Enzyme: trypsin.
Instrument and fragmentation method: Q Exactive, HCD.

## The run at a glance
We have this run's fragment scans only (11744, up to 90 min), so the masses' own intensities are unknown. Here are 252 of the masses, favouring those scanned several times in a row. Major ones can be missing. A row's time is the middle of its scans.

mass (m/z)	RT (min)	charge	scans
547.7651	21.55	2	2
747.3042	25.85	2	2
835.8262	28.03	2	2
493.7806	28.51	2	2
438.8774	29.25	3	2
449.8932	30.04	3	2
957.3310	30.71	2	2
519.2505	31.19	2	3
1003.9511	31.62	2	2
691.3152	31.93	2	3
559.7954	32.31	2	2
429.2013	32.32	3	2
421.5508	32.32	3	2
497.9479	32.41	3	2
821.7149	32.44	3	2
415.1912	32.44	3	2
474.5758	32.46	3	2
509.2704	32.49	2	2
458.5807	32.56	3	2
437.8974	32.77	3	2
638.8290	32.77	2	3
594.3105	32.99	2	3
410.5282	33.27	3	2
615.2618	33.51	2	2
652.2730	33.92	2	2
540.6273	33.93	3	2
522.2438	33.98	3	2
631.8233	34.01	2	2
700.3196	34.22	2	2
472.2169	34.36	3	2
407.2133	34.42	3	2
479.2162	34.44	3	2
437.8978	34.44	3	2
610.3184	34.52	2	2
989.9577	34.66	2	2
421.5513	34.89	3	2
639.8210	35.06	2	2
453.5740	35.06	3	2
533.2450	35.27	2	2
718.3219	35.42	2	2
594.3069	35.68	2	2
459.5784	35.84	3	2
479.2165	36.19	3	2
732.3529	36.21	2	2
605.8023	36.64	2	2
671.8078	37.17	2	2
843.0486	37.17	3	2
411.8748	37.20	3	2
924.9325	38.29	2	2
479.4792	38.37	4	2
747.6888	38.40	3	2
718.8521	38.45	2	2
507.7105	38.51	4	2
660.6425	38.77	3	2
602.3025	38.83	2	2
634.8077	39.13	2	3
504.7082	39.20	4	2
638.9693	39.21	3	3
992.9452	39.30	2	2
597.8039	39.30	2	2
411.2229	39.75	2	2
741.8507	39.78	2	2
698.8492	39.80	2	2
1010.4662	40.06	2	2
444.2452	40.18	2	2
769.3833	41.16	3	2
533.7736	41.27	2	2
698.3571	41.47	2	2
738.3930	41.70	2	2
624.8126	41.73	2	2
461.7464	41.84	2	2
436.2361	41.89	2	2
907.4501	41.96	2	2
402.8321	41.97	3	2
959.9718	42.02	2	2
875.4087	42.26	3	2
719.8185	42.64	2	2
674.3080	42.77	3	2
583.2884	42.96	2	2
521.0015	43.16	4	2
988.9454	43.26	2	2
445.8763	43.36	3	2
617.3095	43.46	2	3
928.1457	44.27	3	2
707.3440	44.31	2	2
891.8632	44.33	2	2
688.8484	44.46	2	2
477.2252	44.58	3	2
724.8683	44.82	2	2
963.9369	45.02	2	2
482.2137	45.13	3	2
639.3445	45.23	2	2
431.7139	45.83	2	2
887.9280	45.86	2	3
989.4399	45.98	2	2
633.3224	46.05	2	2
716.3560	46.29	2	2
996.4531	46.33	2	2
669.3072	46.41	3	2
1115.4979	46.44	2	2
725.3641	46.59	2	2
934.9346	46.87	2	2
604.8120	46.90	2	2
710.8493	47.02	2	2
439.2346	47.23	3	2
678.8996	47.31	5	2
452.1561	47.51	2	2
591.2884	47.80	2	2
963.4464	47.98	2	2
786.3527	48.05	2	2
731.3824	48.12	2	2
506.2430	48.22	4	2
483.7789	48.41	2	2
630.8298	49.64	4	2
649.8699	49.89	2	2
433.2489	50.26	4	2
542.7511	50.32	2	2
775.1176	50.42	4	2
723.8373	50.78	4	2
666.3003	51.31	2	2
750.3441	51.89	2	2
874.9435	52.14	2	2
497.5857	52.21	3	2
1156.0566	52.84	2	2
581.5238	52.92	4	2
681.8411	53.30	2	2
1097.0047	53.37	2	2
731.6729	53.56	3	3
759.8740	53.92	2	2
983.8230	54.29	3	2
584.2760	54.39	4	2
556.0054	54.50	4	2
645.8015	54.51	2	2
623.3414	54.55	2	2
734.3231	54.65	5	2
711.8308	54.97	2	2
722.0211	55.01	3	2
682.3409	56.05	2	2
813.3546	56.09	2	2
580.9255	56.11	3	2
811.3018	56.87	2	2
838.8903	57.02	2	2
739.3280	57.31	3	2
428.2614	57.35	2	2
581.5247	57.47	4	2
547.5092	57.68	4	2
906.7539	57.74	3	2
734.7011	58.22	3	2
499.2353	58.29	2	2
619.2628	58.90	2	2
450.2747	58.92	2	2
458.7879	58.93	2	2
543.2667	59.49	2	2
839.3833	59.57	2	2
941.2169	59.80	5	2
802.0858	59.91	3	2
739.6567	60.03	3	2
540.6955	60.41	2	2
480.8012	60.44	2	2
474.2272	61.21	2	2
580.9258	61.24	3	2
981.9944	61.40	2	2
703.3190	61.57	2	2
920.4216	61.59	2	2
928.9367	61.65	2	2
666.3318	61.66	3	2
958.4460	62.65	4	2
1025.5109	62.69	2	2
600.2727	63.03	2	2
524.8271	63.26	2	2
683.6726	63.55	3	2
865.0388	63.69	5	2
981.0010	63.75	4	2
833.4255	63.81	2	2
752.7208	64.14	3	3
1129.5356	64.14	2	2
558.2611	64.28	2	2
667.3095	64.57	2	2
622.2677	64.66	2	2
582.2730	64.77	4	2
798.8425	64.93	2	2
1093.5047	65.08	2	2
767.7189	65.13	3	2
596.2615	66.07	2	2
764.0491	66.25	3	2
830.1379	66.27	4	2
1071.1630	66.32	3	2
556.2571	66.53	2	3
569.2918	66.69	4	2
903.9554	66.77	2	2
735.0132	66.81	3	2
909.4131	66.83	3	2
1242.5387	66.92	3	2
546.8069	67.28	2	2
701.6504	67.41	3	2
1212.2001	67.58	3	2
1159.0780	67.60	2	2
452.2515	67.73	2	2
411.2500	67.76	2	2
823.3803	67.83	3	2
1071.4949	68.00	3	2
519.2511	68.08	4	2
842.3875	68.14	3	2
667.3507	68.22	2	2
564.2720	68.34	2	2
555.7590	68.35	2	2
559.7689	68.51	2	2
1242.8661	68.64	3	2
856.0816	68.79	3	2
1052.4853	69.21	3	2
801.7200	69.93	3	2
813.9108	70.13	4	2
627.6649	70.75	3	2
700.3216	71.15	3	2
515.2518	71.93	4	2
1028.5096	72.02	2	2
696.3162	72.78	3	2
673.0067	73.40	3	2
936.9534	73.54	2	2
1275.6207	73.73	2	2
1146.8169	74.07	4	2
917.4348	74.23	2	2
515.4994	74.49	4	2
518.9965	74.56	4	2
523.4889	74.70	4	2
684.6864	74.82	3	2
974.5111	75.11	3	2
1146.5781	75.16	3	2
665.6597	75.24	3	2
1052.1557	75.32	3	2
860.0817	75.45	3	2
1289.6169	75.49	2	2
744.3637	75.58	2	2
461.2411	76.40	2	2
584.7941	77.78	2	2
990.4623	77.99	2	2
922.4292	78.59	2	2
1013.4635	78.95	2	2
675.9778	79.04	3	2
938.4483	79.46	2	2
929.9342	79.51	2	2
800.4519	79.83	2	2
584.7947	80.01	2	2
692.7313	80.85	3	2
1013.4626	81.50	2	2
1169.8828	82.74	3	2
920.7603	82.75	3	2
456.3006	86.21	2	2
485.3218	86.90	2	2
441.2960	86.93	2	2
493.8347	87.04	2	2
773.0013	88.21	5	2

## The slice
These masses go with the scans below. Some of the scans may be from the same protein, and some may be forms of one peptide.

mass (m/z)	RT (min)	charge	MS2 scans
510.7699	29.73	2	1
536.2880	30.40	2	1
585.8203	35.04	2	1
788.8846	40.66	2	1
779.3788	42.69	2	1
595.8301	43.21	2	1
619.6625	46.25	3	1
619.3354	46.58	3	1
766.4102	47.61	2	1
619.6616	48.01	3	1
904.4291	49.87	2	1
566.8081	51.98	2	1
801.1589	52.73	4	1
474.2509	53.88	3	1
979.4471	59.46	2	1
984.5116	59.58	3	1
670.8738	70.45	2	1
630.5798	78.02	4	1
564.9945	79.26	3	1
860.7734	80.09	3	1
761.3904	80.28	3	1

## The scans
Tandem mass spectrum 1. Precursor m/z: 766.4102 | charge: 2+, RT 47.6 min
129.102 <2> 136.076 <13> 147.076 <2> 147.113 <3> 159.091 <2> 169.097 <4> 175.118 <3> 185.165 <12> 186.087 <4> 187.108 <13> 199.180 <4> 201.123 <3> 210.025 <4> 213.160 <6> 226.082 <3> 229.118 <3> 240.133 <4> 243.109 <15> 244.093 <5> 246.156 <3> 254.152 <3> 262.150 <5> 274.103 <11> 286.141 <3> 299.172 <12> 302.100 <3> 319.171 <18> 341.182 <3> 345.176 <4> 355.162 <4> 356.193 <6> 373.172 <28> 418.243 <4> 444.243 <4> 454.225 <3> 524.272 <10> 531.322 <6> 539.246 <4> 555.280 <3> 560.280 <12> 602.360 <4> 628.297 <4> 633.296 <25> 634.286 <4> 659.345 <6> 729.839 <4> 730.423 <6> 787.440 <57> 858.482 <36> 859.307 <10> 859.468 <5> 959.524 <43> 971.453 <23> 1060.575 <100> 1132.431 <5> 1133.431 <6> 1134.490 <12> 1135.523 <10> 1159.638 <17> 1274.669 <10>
First choice: VSADVTTAGQALVSGR, near certain, 99%
Explained peaks: b2-H2O+ (169.097) | y1+ (175.118) | internal LV-CO (185.165) | internal GQ (186.087) | b2+ (187.108) | internal VT (201.123) | internal LV (213.160) | b3-H2O+ (240.133) | internal SAD (274.103) | internal ADV (286.141) | y3+ (319.171) | a4+ (345.176) | b4-H2O+ (355.162) | b4+ (373.172) | y4+ (418.243) | b5-H2O+ (454.225) | y5+ (531.322) | b6-H2O+ (555.280) | y6+ (602.360) | y7+ (730.423) | y8+ (787.440) | y9+ (858.482) | y10+ (959.524) | y11+ (1060.575) | y12+ (1159.638) | y13+ (1274.669)

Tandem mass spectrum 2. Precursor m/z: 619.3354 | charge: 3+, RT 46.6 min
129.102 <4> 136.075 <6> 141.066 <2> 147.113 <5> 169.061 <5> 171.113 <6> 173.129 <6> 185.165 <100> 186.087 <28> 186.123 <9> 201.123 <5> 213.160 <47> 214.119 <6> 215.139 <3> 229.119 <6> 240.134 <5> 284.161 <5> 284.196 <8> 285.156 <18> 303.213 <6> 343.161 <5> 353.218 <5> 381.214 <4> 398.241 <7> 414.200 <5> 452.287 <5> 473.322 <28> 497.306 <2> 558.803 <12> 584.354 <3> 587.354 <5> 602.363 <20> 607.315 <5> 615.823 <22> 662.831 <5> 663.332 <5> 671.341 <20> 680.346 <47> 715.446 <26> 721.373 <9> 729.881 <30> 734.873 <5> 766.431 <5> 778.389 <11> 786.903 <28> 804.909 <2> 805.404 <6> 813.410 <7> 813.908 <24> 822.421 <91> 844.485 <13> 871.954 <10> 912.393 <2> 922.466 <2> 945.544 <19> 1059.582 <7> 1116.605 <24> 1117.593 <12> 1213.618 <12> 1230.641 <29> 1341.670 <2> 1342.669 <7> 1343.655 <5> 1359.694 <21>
First choice: LVANVENGNTELEGLRK, near certain, 99%
Explained peaks: y1-H2O+ (129.102) | y1+ (147.113) | internal VA (171.113) | a2+ (185.165) | internal AN (186.087) | internal NV-CO (186.123) | internal VE-CO (201.123) | b2+ (213.160) | internal NV (214.119) | internal VE (229.119) | b3+ (284.196) | internal VAN (285.156) | y2+ (303.213) | internal NVE (343.161) | b4-NH3+ (381.214) | b4+ (398.241) | internal ANVE (414.200) | y4+ (473.322) | b5+ (497.306) | y10++ (558.803) | y5-H2O+ (584.354) | y5+ (602.363) | y11-NH3++ (607.315) | y11++ (615.823) | y12-H2O++ (671.341) | y12++ (680.346) | y6+ (715.446) | y13-NH3++ (721.373) | y13++ (729.881) | y14-NH3++ (778.389) | y14++ (786.903) | y15-H2O++ (813.410) | y15-NH3++ (813.908) | y15++ (822.421) | y7+ (844.485) | y16++ (871.954) | y8+ (945.544) | y9+ (1059.582) | y10+ (1116.605) | y11-NH3+ (1213.618) | y11+ (1230.641) | y12-H2O+ (1341.670) | y12-NH3+ (1342.669) | y12+ (1359.694)

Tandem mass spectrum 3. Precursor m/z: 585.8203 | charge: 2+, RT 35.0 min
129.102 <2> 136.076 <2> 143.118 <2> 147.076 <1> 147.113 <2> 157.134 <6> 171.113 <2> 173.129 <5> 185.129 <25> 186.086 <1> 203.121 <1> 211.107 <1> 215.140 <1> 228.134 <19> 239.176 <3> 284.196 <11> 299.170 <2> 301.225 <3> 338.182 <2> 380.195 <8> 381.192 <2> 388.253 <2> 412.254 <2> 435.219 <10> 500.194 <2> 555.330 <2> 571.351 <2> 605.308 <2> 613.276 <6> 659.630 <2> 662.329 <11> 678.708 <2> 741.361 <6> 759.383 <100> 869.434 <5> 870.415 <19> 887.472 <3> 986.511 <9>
First choice: IAVQPGGC(cam)AGLK, near certain, 99%
Explained peaks: y1-H2O+ (129.102) | internal AV-CO (143.118) | y1+ (147.113) | a2+ (157.134) | internal AV (171.113) | b2+ (185.129) | internal VQ (228.134) | b3+ (284.196) | internal AVQ (299.170) | y8++ (380.195) | y4+ (388.253) | b4+ (412.254) | internal PGGC(cam)AG (500.194) | y6+ (605.308) | y7+ (662.329) | y8+ (759.383) | y9-NH3+ (870.415) | y10+ (986.511)

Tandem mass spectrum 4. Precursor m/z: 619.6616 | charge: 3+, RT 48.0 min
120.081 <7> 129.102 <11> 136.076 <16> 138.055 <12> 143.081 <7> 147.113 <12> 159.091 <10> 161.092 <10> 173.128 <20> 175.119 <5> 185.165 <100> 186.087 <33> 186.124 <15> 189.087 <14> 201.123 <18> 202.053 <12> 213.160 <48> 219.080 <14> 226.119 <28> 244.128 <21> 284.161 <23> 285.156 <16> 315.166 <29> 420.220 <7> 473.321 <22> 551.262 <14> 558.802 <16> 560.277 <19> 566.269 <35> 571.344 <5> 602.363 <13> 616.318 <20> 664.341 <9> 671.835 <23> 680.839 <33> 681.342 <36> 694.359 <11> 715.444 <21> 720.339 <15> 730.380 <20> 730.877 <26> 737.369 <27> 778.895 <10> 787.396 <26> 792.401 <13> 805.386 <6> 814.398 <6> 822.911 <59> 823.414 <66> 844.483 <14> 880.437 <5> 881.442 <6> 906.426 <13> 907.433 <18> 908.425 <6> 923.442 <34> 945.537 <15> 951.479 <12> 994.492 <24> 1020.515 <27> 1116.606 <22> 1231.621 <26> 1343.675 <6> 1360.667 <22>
Compared with scan 2, the neutral mass is about 0.98 Da heavier. Recurring here: scan 2's y1+, y4+, y5+, y6+, y7+, y8+, y10+ and y10++. Moved by the same mass, divided by the ion's charge: that scan's y11+ to 1231.621, y11++ to 616.318, y12+ to 1360.667, y12++ to 680.839, y13++ to 730.380.
First choice: LVANVEN(deam)GNTELEGLRK, near certain, 99%
Explained peaks: y1-H2O+ (129.102) | y1+ (147.113) | a2+ (185.165) | internal AN (186.087) | b2+ (213.160) | internal VAN (285.156) | y4+ (473.321) | y10++ (558.802) | y5+ (602.363) | y11++ (616.318) | y12-H2O++ (671.835) | y12++ (680.839) | y12++ 13C (681.342) | y6+ (715.444) | y13++ (730.380) | y13++ 13C (730.877) | y14++ (787.396) | y15-NH3++ (814.398) | y15++ (822.911) | y15++ 13C (823.414) | y7+ (844.483) | y8+ (945.537) | y10+ (1116.606) | y11+ (1231.621) | y12+ (1360.667)

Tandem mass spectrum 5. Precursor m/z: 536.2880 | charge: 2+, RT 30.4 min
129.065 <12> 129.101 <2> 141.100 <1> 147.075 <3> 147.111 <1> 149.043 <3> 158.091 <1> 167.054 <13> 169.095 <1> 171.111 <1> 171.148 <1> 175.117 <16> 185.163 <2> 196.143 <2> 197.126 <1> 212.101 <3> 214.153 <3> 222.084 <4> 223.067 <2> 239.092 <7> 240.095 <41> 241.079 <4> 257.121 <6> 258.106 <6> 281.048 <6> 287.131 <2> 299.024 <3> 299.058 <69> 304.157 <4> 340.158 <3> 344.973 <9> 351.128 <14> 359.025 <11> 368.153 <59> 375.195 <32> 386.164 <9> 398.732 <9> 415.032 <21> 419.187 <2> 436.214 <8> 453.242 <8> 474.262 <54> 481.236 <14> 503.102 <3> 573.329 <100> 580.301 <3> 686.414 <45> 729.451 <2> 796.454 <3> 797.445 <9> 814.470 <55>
First choice: EQQIVVAER, very likely, 90%
Explained peaks: y1-NH3+ (158.091) | internal VA (171.111) | y1+ (175.117) | b2-H2O+ (240.095) | b2-NH3+ (241.079) | internal QQ (257.121) | b2+ (258.106) | y2-NH3+ (287.131) | y2+ (304.157) | b3-H2O+ (368.153) | y3+ (375.195) | b3+ (386.164) | y7-H2O++ (398.732) | y4+ (474.262) | b4-H2O+ (481.236) | y5+ (573.329) | b5-H2O+ (580.301) | y6+ (686.414) | y7-H2O+ (796.454) | y7-NH3+ (797.445) | y7+ (814.470)

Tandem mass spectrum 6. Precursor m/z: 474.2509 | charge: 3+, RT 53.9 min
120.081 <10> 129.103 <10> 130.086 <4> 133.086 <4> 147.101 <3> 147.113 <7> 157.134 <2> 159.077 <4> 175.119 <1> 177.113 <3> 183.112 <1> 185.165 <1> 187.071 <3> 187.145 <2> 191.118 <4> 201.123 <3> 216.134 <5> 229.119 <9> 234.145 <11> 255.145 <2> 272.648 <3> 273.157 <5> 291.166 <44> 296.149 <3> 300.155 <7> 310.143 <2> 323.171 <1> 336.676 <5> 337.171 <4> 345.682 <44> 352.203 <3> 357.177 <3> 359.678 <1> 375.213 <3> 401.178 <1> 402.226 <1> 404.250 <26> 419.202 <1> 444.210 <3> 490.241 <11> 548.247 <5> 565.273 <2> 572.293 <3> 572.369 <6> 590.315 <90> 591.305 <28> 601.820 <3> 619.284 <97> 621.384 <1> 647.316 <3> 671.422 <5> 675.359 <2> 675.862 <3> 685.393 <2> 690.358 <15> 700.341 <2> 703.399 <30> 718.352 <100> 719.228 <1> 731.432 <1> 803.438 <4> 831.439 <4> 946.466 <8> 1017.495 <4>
First choice: AFRDEVIDAIGSK, near certain, 99%
Explained peaks: imm(F) (120.081) | y1-H2O+ (129.103) | y1-NH3+ (130.086) | y1+ (147.113) | internal DA-CO (159.077) | internal DA (187.071) | a2+ (191.118) | internal EV-CO (201.123) | y2-H2O+ (216.134) | internal EV (229.119) | y2+ (234.145) | y3-H2O+ (273.157) | y3+ (291.166) | internal IDA (300.155) | b5++ (310.143) | y7++ (352.203) | internal DAIG (357.177) | b6++ (359.678) | b3+ (375.213) | internal RDE (401.178) | y4+ (404.250) | internal FRD (419.202) | b4+ (490.241) | internal FRDE (548.247) | y6+ (590.315) | y11++ (601.820) | b5+ (619.284) | y12++ (675.359) | y12++ 13C (675.862) | y7-H2O+ (685.393) | a6+ (690.358) | b6-H2O+ (700.341) | y7+ (703.399) | b6+ (718.352) | a7+ (803.438) | b7+ (831.439) | b8+ (946.466) | b9+ (1017.495)

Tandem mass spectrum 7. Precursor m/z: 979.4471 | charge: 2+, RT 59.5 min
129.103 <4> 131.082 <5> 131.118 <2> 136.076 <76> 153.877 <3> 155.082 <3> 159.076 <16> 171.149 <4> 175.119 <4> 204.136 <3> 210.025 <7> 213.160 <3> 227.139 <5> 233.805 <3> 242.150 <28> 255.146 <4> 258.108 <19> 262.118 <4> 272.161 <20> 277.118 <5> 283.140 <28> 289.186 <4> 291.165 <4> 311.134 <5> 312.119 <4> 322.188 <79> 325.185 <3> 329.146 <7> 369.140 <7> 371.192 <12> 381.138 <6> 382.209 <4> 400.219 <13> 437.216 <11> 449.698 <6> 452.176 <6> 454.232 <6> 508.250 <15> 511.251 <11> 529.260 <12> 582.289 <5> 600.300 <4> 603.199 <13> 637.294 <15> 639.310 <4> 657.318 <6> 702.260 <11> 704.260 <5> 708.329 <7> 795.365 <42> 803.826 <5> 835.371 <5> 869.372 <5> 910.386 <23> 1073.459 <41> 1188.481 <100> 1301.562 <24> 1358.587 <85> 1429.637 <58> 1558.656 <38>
First choice: SALQEAGIDYDSAEADFR, near certain, 99%
Explained peaks: a2+ (131.082) | imm(Y) (136.076) | b2+ (159.076) | y1+ (175.119) | internal LQ (242.150) | internal QE (258.108) | b3+ (272.161) | internal QEA-H2O (311.134) | y2+ (322.188) | internal QEA (329.146) | internal LQE (371.192) | b4-H2O+ (382.209) | b4+ (400.219) | y3+ (437.216) | y4+ (508.250) | b5-H2O+ (511.251) | b5+ (529.260) | b6-H2O+ (582.289) | b6+ (600.300) | y5+ (637.294) | b7-H2O+ (639.310) | b7+ (657.318) | y6+ (708.329) | y7+ (795.365) | y8+ (910.386) | y9+ (1073.459) | y10+ (1188.481) | y11+ (1301.562) | y12+ (1358.587) | y13+ (1429.637) | y14+ (1558.656)

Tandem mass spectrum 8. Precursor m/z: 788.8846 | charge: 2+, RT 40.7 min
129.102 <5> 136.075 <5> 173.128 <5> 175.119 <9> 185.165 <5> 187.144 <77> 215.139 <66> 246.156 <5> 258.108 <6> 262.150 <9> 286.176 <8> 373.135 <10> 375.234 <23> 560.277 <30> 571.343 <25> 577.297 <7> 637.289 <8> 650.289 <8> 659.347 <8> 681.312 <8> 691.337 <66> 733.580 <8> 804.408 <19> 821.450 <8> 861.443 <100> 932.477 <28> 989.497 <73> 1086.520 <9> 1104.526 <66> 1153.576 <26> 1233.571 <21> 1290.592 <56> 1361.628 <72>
First choice: TLAGEDGAGINSDLSR via the M+1 peak, near certain, 99%
Explained peaks: y1+ (175.119) | a2+ (187.144) | b2+ (215.139) | internal AGE (258.108) | y2+ (262.150) | b3+ (286.176) | internal AGED (373.135) | y3+ (375.234) | y5+ (577.297) | y13-NH3++ (637.289) | y14++ (681.312) | y6+ (691.337) | y8+ (861.443) | y9+ (932.477) | y10+ (989.497) | y11+ (1104.526) | y12+ (1233.571) | y13+ (1290.592) | y14+ (1361.628)

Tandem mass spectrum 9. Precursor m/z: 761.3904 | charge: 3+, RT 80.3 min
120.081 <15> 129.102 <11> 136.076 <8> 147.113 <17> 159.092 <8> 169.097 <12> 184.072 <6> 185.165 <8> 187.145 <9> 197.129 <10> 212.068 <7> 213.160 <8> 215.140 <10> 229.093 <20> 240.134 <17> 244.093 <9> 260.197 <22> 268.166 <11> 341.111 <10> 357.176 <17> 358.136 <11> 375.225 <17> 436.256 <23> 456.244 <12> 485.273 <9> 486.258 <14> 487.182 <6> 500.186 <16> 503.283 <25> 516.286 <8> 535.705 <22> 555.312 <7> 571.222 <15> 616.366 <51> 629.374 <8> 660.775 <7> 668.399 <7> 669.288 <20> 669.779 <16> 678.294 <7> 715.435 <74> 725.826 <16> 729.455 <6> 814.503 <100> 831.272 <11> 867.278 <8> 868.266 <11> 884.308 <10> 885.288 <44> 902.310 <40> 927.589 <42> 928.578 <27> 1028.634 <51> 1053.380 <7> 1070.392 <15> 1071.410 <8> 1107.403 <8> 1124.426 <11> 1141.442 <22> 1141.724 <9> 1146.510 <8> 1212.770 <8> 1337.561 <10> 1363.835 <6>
First choice: NNEENDDAPAALTLVVLQDIK, near certain, 99%
Explained peaks: y1-H2O+ (129.102) | y1+ (147.113) | internal AP (169.097) | internal LV-CO (185.165) | internal LT-CO (187.145) | internal LT-H2O (197.129) | b2-NH3+ (212.068) | internal LV (213.160) | internal LT (215.140) | b2+ (229.093) | internal APA (240.134) | internal NE (244.093) | y2+ (260.197) | b3-NH3+ (341.111) | internal LQD (357.176) | b3+ (358.136) | y3+ (375.225) | internal VLQD (456.244) | y4-H2O+ (485.273) | y4-NH3+ (486.258) | b4+ (487.182) | y4+ (503.283) | y5+ (616.366) | y6+ (715.435) | y7+ (814.503) | b7+ (831.272) | b8-H2O+ (884.308) | b8-NH3+ (885.288) | b8+ (902.310) | y8+ (927.589) | y9+ (1028.634) | b10-NH3+ (1053.380) | b10+ (1070.392) | b11+ (1141.442) | y10+ (1141.724) | b13-H2O+ (1337.561)

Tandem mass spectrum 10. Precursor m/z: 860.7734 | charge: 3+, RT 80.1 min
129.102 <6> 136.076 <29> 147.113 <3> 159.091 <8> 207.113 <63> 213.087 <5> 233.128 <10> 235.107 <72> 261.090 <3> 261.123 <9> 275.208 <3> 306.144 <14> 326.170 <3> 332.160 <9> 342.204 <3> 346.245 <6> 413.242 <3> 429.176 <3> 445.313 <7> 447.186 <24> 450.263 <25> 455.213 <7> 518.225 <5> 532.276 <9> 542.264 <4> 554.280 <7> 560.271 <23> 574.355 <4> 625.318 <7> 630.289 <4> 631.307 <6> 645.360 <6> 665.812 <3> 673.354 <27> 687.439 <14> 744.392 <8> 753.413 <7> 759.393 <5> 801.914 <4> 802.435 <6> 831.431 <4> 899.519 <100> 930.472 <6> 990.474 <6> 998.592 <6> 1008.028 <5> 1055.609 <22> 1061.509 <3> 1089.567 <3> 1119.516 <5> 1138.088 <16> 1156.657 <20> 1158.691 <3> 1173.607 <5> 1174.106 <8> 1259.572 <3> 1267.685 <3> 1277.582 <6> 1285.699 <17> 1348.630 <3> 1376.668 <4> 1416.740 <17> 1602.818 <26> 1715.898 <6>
First choice: AYAPYADLIWMETGVPDLEVAKK, near certain, 99%
Explained peaks: y1-H2O+ (129.102) | imm(Y) (136.076) | y1+ (147.113) | imm(W) (159.091) | a2+ (207.113) | internal PD (213.087) | internal PY-CO (233.128) | b2+ (235.107) | internal ME (261.090) | internal PY (261.123) | y2+ (275.208) | b3+ (306.144) | internal PDL (326.170) | internal YAP (332.160) | internal DLI (342.204) | y3+ (346.245) | internal ADLI (413.242) | y4+ (445.313) | internal PYAD (447.186) | y8++ (450.263) | internal PDLE (455.213) | internal PDLEV (554.280) | internal PYADL (560.271) | y5+ (574.355) | internal PDLEVA (625.318) | internal PYADLI (673.354) | y6+ (687.439) | y14++ (801.914) | y8+ (899.519) | y9+ (998.592) | y18++ (1008.028) | y10+ (1055.609) | y19++ (1089.567) | y20++ (1138.088) | y11+ (1156.657) | y21++ (1173.607) | y21++ 13C (1174.106) | y12-H2O+ (1267.685) | y12+ (1285.699) | y13+ (1416.740) | y14+ (1602.818) | y15+ (1715.898)

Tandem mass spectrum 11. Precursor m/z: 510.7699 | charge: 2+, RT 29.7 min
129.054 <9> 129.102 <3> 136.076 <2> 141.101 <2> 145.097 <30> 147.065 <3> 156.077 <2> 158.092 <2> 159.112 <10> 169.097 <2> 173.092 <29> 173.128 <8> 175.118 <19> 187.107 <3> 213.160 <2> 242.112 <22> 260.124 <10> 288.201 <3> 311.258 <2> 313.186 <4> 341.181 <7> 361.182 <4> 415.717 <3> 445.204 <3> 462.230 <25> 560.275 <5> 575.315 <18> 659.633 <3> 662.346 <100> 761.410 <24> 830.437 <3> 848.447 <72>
First choice: TASVSITADR, near certain, 99%
Explained peaks: a2+ (145.097) | y1-NH3+ (158.092) | internal SV-CO (159.112) | internal SV-H2O (169.097) | b2+ (173.092) | y1+ (175.118) | internal SV (187.107) | b3-H2O+ (242.112) | b3+ (260.124) | b4-H2O+ (341.181) | y3+ (361.182) | y8-H2O++ (415.717) | y4-NH3+ (445.204) | y4+ (462.230) | y5+ (575.315) | y6+ (662.346) | y7+ (761.410) | y8-H2O+ (830.437) | y8+ (848.447)

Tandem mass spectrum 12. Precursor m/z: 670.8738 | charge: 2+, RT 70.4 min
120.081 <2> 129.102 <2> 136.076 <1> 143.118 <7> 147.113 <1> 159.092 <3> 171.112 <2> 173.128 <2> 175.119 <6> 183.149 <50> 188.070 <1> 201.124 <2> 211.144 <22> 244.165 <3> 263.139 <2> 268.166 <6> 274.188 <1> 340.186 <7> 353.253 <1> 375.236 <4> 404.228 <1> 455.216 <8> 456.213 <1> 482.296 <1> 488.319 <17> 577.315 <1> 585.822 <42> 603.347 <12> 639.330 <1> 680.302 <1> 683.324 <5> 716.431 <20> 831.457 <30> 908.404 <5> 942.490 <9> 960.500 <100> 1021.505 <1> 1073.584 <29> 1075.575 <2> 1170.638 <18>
First choice: GLPIEDLDLTVR, near certain, 99%
Explained peaks: a2+ (143.118) | b2+ (171.112) | internal TV-CO (173.128) | y1+ (175.119) | internal LP-CO (183.149) | internal TV (201.124) | internal LP (211.144) | b3+ (268.166) | y2+ (274.188) | internal PIE (340.186) | y3+ (375.236) | internal PIED (455.216) | y4+ (488.319) | y10++ (585.822) | y5+ (603.347) | internal PIEDLD (683.324) | y6+ (716.431) | y7+ (831.457) | y8-H2O+ (942.490) | y8+ (960.500) | y9+ (1073.584) | y10+ (1170.638)

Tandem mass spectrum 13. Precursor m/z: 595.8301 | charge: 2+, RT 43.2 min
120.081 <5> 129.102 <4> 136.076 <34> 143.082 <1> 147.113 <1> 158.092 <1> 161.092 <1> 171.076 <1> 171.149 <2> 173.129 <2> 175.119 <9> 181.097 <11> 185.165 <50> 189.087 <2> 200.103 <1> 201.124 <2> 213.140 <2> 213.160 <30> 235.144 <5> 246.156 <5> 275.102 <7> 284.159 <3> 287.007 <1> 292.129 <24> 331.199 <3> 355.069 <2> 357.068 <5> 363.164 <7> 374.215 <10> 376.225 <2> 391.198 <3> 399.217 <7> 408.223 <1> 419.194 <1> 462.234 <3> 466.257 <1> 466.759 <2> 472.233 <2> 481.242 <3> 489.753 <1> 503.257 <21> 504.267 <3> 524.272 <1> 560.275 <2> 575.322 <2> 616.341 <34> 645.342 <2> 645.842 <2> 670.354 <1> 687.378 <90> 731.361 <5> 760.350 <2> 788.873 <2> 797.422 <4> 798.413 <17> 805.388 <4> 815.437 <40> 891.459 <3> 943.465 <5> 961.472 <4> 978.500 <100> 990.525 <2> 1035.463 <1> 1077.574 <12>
First choice: IVYQALEQAR, near certain, 99%
Explained peaks: imm(Y) (136.076) | y1-NH3+ (158.092) | y1+ (175.119) | a2+ (185.165) | internal QA (200.103) | b2+ (213.160) | y2+ (246.156) | internal YQ (292.129) | internal YQA (363.164) | y3+ (374.215) | b3+ (376.225) | internal VYQ (391.198) | y7-H2O++ (399.217) | y7++ (408.223) | internal VYQA (462.234) | y8-NH3++ (481.242) | y8++ (489.753) | y4+ (503.257) | b5+ (575.322) | y5+ (616.341) | y6-NH3+ (670.354) | y6+ (687.378) | y7-H2O+ (797.422) | y7-NH3+ (798.413) | y7+ (815.437) | y8-NH3+ (961.472) | y8+ (978.500) | y9+ (1077.574)

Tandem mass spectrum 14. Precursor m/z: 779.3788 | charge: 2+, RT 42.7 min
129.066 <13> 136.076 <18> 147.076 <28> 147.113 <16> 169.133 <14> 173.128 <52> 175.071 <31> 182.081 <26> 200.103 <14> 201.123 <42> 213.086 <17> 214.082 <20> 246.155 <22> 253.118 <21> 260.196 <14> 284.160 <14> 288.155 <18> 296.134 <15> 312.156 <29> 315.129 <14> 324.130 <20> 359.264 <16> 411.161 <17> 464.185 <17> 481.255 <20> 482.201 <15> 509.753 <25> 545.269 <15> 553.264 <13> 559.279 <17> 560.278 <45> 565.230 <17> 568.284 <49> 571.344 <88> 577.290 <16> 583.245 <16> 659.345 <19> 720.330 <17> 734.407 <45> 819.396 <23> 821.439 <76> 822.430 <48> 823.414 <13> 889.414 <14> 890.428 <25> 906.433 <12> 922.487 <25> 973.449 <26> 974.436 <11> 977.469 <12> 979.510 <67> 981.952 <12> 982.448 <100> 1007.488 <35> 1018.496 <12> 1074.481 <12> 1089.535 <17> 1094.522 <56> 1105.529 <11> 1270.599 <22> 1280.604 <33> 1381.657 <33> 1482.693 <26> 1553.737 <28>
First choice: SLSPVEQEHVAQAY, likely, 70% or anything else, long shot, 30%
Explained peaks: imm(Y) (136.076) | a2+ (173.128) | y1+ (182.081) | b2+ (201.123) | y2+ (253.118) | b3+ (288.155) | b10-NH3++ (545.269) | y9+ (1074.481) | y11+ (1270.599)

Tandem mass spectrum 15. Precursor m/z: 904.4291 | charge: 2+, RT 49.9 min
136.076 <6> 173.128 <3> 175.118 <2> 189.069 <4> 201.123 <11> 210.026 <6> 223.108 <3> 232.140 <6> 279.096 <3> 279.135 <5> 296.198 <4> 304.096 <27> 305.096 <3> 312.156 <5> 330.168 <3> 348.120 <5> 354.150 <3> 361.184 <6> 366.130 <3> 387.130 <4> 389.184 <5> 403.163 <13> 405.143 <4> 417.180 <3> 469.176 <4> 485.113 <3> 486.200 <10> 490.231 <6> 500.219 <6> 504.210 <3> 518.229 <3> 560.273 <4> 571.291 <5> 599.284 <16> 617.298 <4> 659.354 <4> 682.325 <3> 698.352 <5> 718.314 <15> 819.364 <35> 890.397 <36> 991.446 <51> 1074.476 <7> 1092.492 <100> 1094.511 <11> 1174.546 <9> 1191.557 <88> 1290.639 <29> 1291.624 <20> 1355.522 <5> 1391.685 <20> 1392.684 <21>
First choice: GMDITVVTTATNNEEGR, near certain, 99%
Explained peaks: internal TV-CO (173.128) | y1+ (175.118) | b2+ (189.069) | internal TV (201.123) | y2+ (232.140) | b3+ (304.096) | internal DIT-H2O (312.156) | internal DIT (330.168) | y3+ (361.184) | a4+ (389.184) | b4+ (417.180) | y4+ (490.231) | b5-H2O+ (500.219) | b5+ (518.229) | b6-H2O+ (599.284) | b6+ (617.298) | b7-H2O+ (698.352) | y6+ (718.314) | y7+ (819.364) | y8+ (890.397) | y9+ (991.446) | y10-H2O+ (1074.476) | y10+ (1092.492) | y11-NH3+ (1174.546) | y11+ (1191.557) | y12+ (1290.639) | y13+ (1391.685) | y13+ 13C (1392.684)

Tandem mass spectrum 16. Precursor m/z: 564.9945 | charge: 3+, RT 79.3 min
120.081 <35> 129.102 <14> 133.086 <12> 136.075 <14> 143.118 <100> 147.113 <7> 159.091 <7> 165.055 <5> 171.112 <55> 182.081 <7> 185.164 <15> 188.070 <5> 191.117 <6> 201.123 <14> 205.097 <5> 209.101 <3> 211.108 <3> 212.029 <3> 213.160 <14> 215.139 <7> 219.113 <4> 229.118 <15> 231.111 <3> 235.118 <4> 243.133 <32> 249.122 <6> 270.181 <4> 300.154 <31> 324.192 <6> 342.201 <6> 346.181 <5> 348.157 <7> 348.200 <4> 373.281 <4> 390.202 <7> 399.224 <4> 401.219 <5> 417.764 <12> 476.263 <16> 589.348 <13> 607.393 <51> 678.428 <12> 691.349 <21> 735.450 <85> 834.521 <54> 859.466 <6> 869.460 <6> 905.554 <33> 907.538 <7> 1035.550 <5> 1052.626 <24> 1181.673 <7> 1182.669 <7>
First choice: GLEVIEFAVGAPHLLK, near certain, 99%
Explained peaks: imm(F) (120.081) | y1-H2O+ (129.102) | a2+ (143.118) | y1+ (147.113) | b2+ (171.112) | internal VI-CO (185.164) | internal FA-CO (191.117) | internal EV-CO (201.123) | internal EV-H2O (211.108) | internal VI (213.160) | internal LE-CO (215.139) | internal FA (219.113) | internal EV (229.118) | internal PH (235.118) | internal LE (243.133) | b3+ (300.154) | internal LEV-H2O (324.192) | internal LEV (342.201) | internal EFA (348.157) | y3+ (373.281) | internal IEF (390.202) | b4+ (399.224) | y8++ (417.764) | y5+ (607.393) | y6+ (678.428) | y7+ (735.450) | y8+ (834.521) | b8+ (859.466) | y9+ (905.554) | y10+ (1052.626) | y11+ (1181.673) | y11+ 13C (1182.669)

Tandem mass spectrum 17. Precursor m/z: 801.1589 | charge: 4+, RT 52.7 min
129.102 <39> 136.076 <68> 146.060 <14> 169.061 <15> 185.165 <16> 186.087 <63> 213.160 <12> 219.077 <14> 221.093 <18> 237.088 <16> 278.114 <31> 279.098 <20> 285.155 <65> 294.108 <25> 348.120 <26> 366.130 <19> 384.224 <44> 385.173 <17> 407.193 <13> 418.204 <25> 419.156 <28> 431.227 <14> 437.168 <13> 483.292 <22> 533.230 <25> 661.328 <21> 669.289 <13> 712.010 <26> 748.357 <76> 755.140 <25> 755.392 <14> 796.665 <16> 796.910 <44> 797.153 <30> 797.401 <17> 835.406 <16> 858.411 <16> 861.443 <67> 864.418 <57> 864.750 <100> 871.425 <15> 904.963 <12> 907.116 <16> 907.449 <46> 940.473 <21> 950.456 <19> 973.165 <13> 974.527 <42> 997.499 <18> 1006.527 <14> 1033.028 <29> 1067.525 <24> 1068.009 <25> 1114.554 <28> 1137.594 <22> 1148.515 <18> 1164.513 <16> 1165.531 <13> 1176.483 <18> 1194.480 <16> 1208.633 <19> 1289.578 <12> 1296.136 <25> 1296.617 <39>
First choice: GQVVVKPGTTTPHTEFEGQAYILSKDEGGR, near certain, 99%
Explained peaks: imm(Y) (136.076) | b2-NH3+ (169.061) | b2+ (186.087) | b3+ (285.155) | b4+ (384.224) | y4+ (418.204) | y8++ (431.227) | b5+ (483.292) | y5+ (533.230) | y6+ (661.328) | y19+++ (712.010) | y7+ (748.357) | precursor-H2O++++ (796.665) | precursor-NH3++++ (796.910) | y15++ (835.406) | y8+ (861.443) | y24+++ (864.418) | y24+++ 13C (864.750) | b17++ (904.963) | y25+++ (907.116) | y25+++ 13C (907.449) | y17++ (950.456) | y27+++ (973.165) | y9+ (974.527) | b19++ (997.499) | b20++ (1033.028) | y19++ (1067.525) | b21++ (1114.554) | y10+ (1137.594) | y11+ (1208.633) | y24++ (1296.136)

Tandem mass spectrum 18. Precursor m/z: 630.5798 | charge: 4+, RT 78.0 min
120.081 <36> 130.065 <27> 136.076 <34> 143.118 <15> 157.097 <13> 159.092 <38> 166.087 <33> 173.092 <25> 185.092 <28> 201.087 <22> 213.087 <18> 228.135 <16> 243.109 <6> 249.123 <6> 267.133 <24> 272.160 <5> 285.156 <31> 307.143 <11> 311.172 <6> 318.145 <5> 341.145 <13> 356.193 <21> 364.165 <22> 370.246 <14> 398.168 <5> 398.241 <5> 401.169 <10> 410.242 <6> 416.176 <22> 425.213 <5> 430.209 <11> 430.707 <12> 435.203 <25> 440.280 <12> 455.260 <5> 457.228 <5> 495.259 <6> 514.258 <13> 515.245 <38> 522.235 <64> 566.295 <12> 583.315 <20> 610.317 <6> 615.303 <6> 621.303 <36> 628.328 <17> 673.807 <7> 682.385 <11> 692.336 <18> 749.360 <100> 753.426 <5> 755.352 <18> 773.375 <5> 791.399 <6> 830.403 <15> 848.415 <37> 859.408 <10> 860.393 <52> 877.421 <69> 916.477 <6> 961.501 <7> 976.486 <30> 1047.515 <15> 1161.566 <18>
First choice: AGDTAVIYGIGGLGINAVQGAVSAGC(cam)K, near certain, 99%
Explained peaks: imm(Y) (136.076) | internal TA (173.092) | internal IN (228.135) | internal TAV (272.160) | internal GIN (285.156) | y2+ (307.143) | internal GINA (356.193) | y3+ (364.165) | b5-H2O+ (398.168) | internal LGIN (398.241) | b5+ (416.176) | y9-H2O++ (430.209) | y9-H2O++ 13C (430.707) | y4+ (435.203) | b6+ (515.245) | y5+ (522.235) | b7-H2O+ (610.317) | y6+ (621.303) | b7+ (628.328) | y7+ (692.336) | y8+ (749.360) | b8-H2O+ (773.375) | b8+ (791.399) | b9-H2O+ (830.403) | b9+ (848.415) | y9-H2O+ (859.408) | y9-NH3+ (860.393) | y9+ (877.421) | b10+ (961.501) | y10+ (976.486) | y11+ (1047.515) | y12+ (1161.566)

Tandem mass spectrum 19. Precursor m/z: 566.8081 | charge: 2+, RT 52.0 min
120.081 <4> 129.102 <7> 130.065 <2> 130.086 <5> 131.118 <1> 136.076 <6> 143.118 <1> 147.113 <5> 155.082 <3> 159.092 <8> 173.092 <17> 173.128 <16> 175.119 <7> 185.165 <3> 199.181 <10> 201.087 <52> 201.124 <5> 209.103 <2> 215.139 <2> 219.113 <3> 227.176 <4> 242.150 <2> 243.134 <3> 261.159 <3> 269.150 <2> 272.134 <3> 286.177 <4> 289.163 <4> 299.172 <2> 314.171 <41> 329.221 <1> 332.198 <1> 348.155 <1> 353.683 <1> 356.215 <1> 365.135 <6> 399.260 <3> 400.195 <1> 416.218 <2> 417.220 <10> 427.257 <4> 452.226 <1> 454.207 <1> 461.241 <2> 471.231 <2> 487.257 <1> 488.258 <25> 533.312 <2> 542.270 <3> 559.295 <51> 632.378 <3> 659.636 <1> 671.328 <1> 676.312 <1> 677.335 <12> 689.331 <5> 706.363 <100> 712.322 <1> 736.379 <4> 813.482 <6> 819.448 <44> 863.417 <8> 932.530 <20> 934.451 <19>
First choice: AELLFAAQNR, near certain, 99%
Explained peaks: imm(F) (120.081) | a2+ (173.092) | y1+ (175.119) | internal LL-CO (199.181) | b2+ (201.087) | internal EL-CO (215.139) | internal FA (219.113) | internal LL (227.176) | internal EL (243.134) | internal LF (261.159) | y2-NH3+ (272.134) | a3+ (286.177) | y2+ (289.163) | b3+ (314.171) | internal LFA (332.198) | y6++ (353.683) | internal ELL (356.215) | a4+ (399.260) | y3-NH3+ (400.195) | y3+ (417.220) | b4+ (427.257) | y4-NH3+ (471.231) | y4+ (488.258) | y5-NH3+ (542.270) | y5+ (559.295) | y6-NH3+ (689.331) | y6+ (706.363) | y7+ (819.448) | y8+ (932.530)

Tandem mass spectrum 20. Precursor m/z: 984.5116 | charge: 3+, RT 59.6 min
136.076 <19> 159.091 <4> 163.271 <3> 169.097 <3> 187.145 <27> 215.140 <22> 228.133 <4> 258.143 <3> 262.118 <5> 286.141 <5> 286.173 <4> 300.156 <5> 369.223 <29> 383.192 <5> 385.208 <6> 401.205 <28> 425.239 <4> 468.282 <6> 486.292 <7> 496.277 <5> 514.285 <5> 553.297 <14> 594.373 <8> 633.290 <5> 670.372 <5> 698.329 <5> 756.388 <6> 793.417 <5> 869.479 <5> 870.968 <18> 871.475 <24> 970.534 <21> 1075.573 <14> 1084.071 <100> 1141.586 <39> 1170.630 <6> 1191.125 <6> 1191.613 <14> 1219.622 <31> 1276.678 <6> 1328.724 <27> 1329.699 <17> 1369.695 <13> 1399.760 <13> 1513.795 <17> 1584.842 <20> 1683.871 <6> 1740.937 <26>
First choice: TLADLGVDPETVGVANAGTTVTSSTPKPPR, near certain, 99%
Explained peaks: a2+ (187.145) | b2+ (215.140) | internal GVA (228.133) | internal TVG (258.143) | internal DLG (286.141) | b3+ (286.173) | internal LAD (300.156) | y3+ (369.223) | b4-H2O+ (383.192) | internal DLGV (385.208) | b4+ (401.205) | a5+ (486.292) | b5-H2O+ (496.277) | b5+ (514.285) | b6-H2O+ (553.297) | y5+ (594.373) | b7+ (670.372) | y8+ (869.479) | y18++ (870.968) | y18++ 13C (871.475) | y9+ (970.534) | y22-NH3++ (1075.573) | y22++ (1084.071) | y23++ (1141.586) | y11+ (1170.630) | y24++ (1191.125) | y25++ (1219.622) | y13+ (1328.724) | y14+ (1399.760) | y15+ (1513.795) | y16+ (1584.842) | y17+ (1683.871) | y18+ (1740.937)

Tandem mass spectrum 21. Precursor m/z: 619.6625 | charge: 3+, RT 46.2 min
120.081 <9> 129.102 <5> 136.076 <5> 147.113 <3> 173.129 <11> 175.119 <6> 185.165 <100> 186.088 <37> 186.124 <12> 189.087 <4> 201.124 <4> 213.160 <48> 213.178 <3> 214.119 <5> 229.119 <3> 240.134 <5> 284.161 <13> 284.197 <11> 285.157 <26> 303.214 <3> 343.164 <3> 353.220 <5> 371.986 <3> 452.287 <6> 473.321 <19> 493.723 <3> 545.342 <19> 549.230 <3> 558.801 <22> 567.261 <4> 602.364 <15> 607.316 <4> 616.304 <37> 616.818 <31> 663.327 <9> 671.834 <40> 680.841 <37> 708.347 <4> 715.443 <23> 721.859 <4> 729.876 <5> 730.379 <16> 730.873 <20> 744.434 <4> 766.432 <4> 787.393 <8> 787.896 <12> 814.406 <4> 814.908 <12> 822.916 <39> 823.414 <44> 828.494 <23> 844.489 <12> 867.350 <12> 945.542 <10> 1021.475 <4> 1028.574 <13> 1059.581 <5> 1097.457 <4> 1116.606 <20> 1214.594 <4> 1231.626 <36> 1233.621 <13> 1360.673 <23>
The same precursor as scan 4, but 2 min earlier. Recurring here: that scan's y10+, y10++, y11+, y12+, y12++, y13++, y14++ and y15++.
First choice: LVANVEN(deam)GNTELEGLRK, near certain, 99%
Explained peaks: y1-H2O+ (129.102) | y1+ (147.113) | a2+ (185.165) | internal AN (186.088) | internal NV-CO (186.124) | internal VE-CO (201.124) | b2+ (213.160) | internal NV (214.119) | internal VE (229.119) | b3+ (284.197) | internal VAN (285.157) | y2+ (303.214) | internal NVE (343.164) | y4+ (473.321) | y10++ (558.801) | y5+ (602.364) | y11-H2O++ (607.316) | y12-H2O++ (671.834) | y12++ (680.841) | y6+ (715.443) | y13-NH3++ (721.859) | y13++ (730.379) | y14++ (787.393) | y14++ 13C (787.896) | y15-NH3++ (814.406) | y15++ (822.916) | y15++ 13C (823.414) | y7+ (844.489) | y8+ (945.542) | y9+ (1059.581) | y10+ (1116.606) | y11-NH3+ (1214.594) | y11+ (1231.626) | y12+ (1360.673)

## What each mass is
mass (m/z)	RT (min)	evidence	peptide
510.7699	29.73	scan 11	TASVSITADR
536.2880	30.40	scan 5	EQQIVVAER
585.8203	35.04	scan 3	IAVQPGGC(cam)AGLK
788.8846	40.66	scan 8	TLAGEDGAGINSDLSR via the M+1 peak
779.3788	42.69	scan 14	SLSPVEQEHVAQAY (uncertain)
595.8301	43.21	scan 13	IVYQALEQAR
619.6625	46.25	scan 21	LVANVEN(deam)GNTELEGLRK
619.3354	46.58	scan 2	LVANVENGNTELEGLRK
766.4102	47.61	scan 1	VSADVTTAGQALVSGR
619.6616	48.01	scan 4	LVANVEN(deam)GNTELEGLRK
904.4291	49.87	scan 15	GMDITVVTTATNNEEGR
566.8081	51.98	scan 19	AELLFAAQNR
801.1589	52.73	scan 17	GQVVVKPGTTTPHTEFEGQAYILSKDEGGR
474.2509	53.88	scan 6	AFRDEVIDAIGSK
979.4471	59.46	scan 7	SALQEAGIDYDSAEADFR
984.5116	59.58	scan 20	TLADLGVDPETVGVANAGTTVTSSTPKPPR
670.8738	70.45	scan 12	GLPIEDLDLTVR
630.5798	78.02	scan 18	AGDTAVIYGIGGLGINAVQGAVSAGC(cam)K
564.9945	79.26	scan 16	GLEVIEFAVGAPHLLK
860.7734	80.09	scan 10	AYAPYADLIWMETGVPDLEVAKK
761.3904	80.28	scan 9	NNEENDDAPAALTLVVLQDIK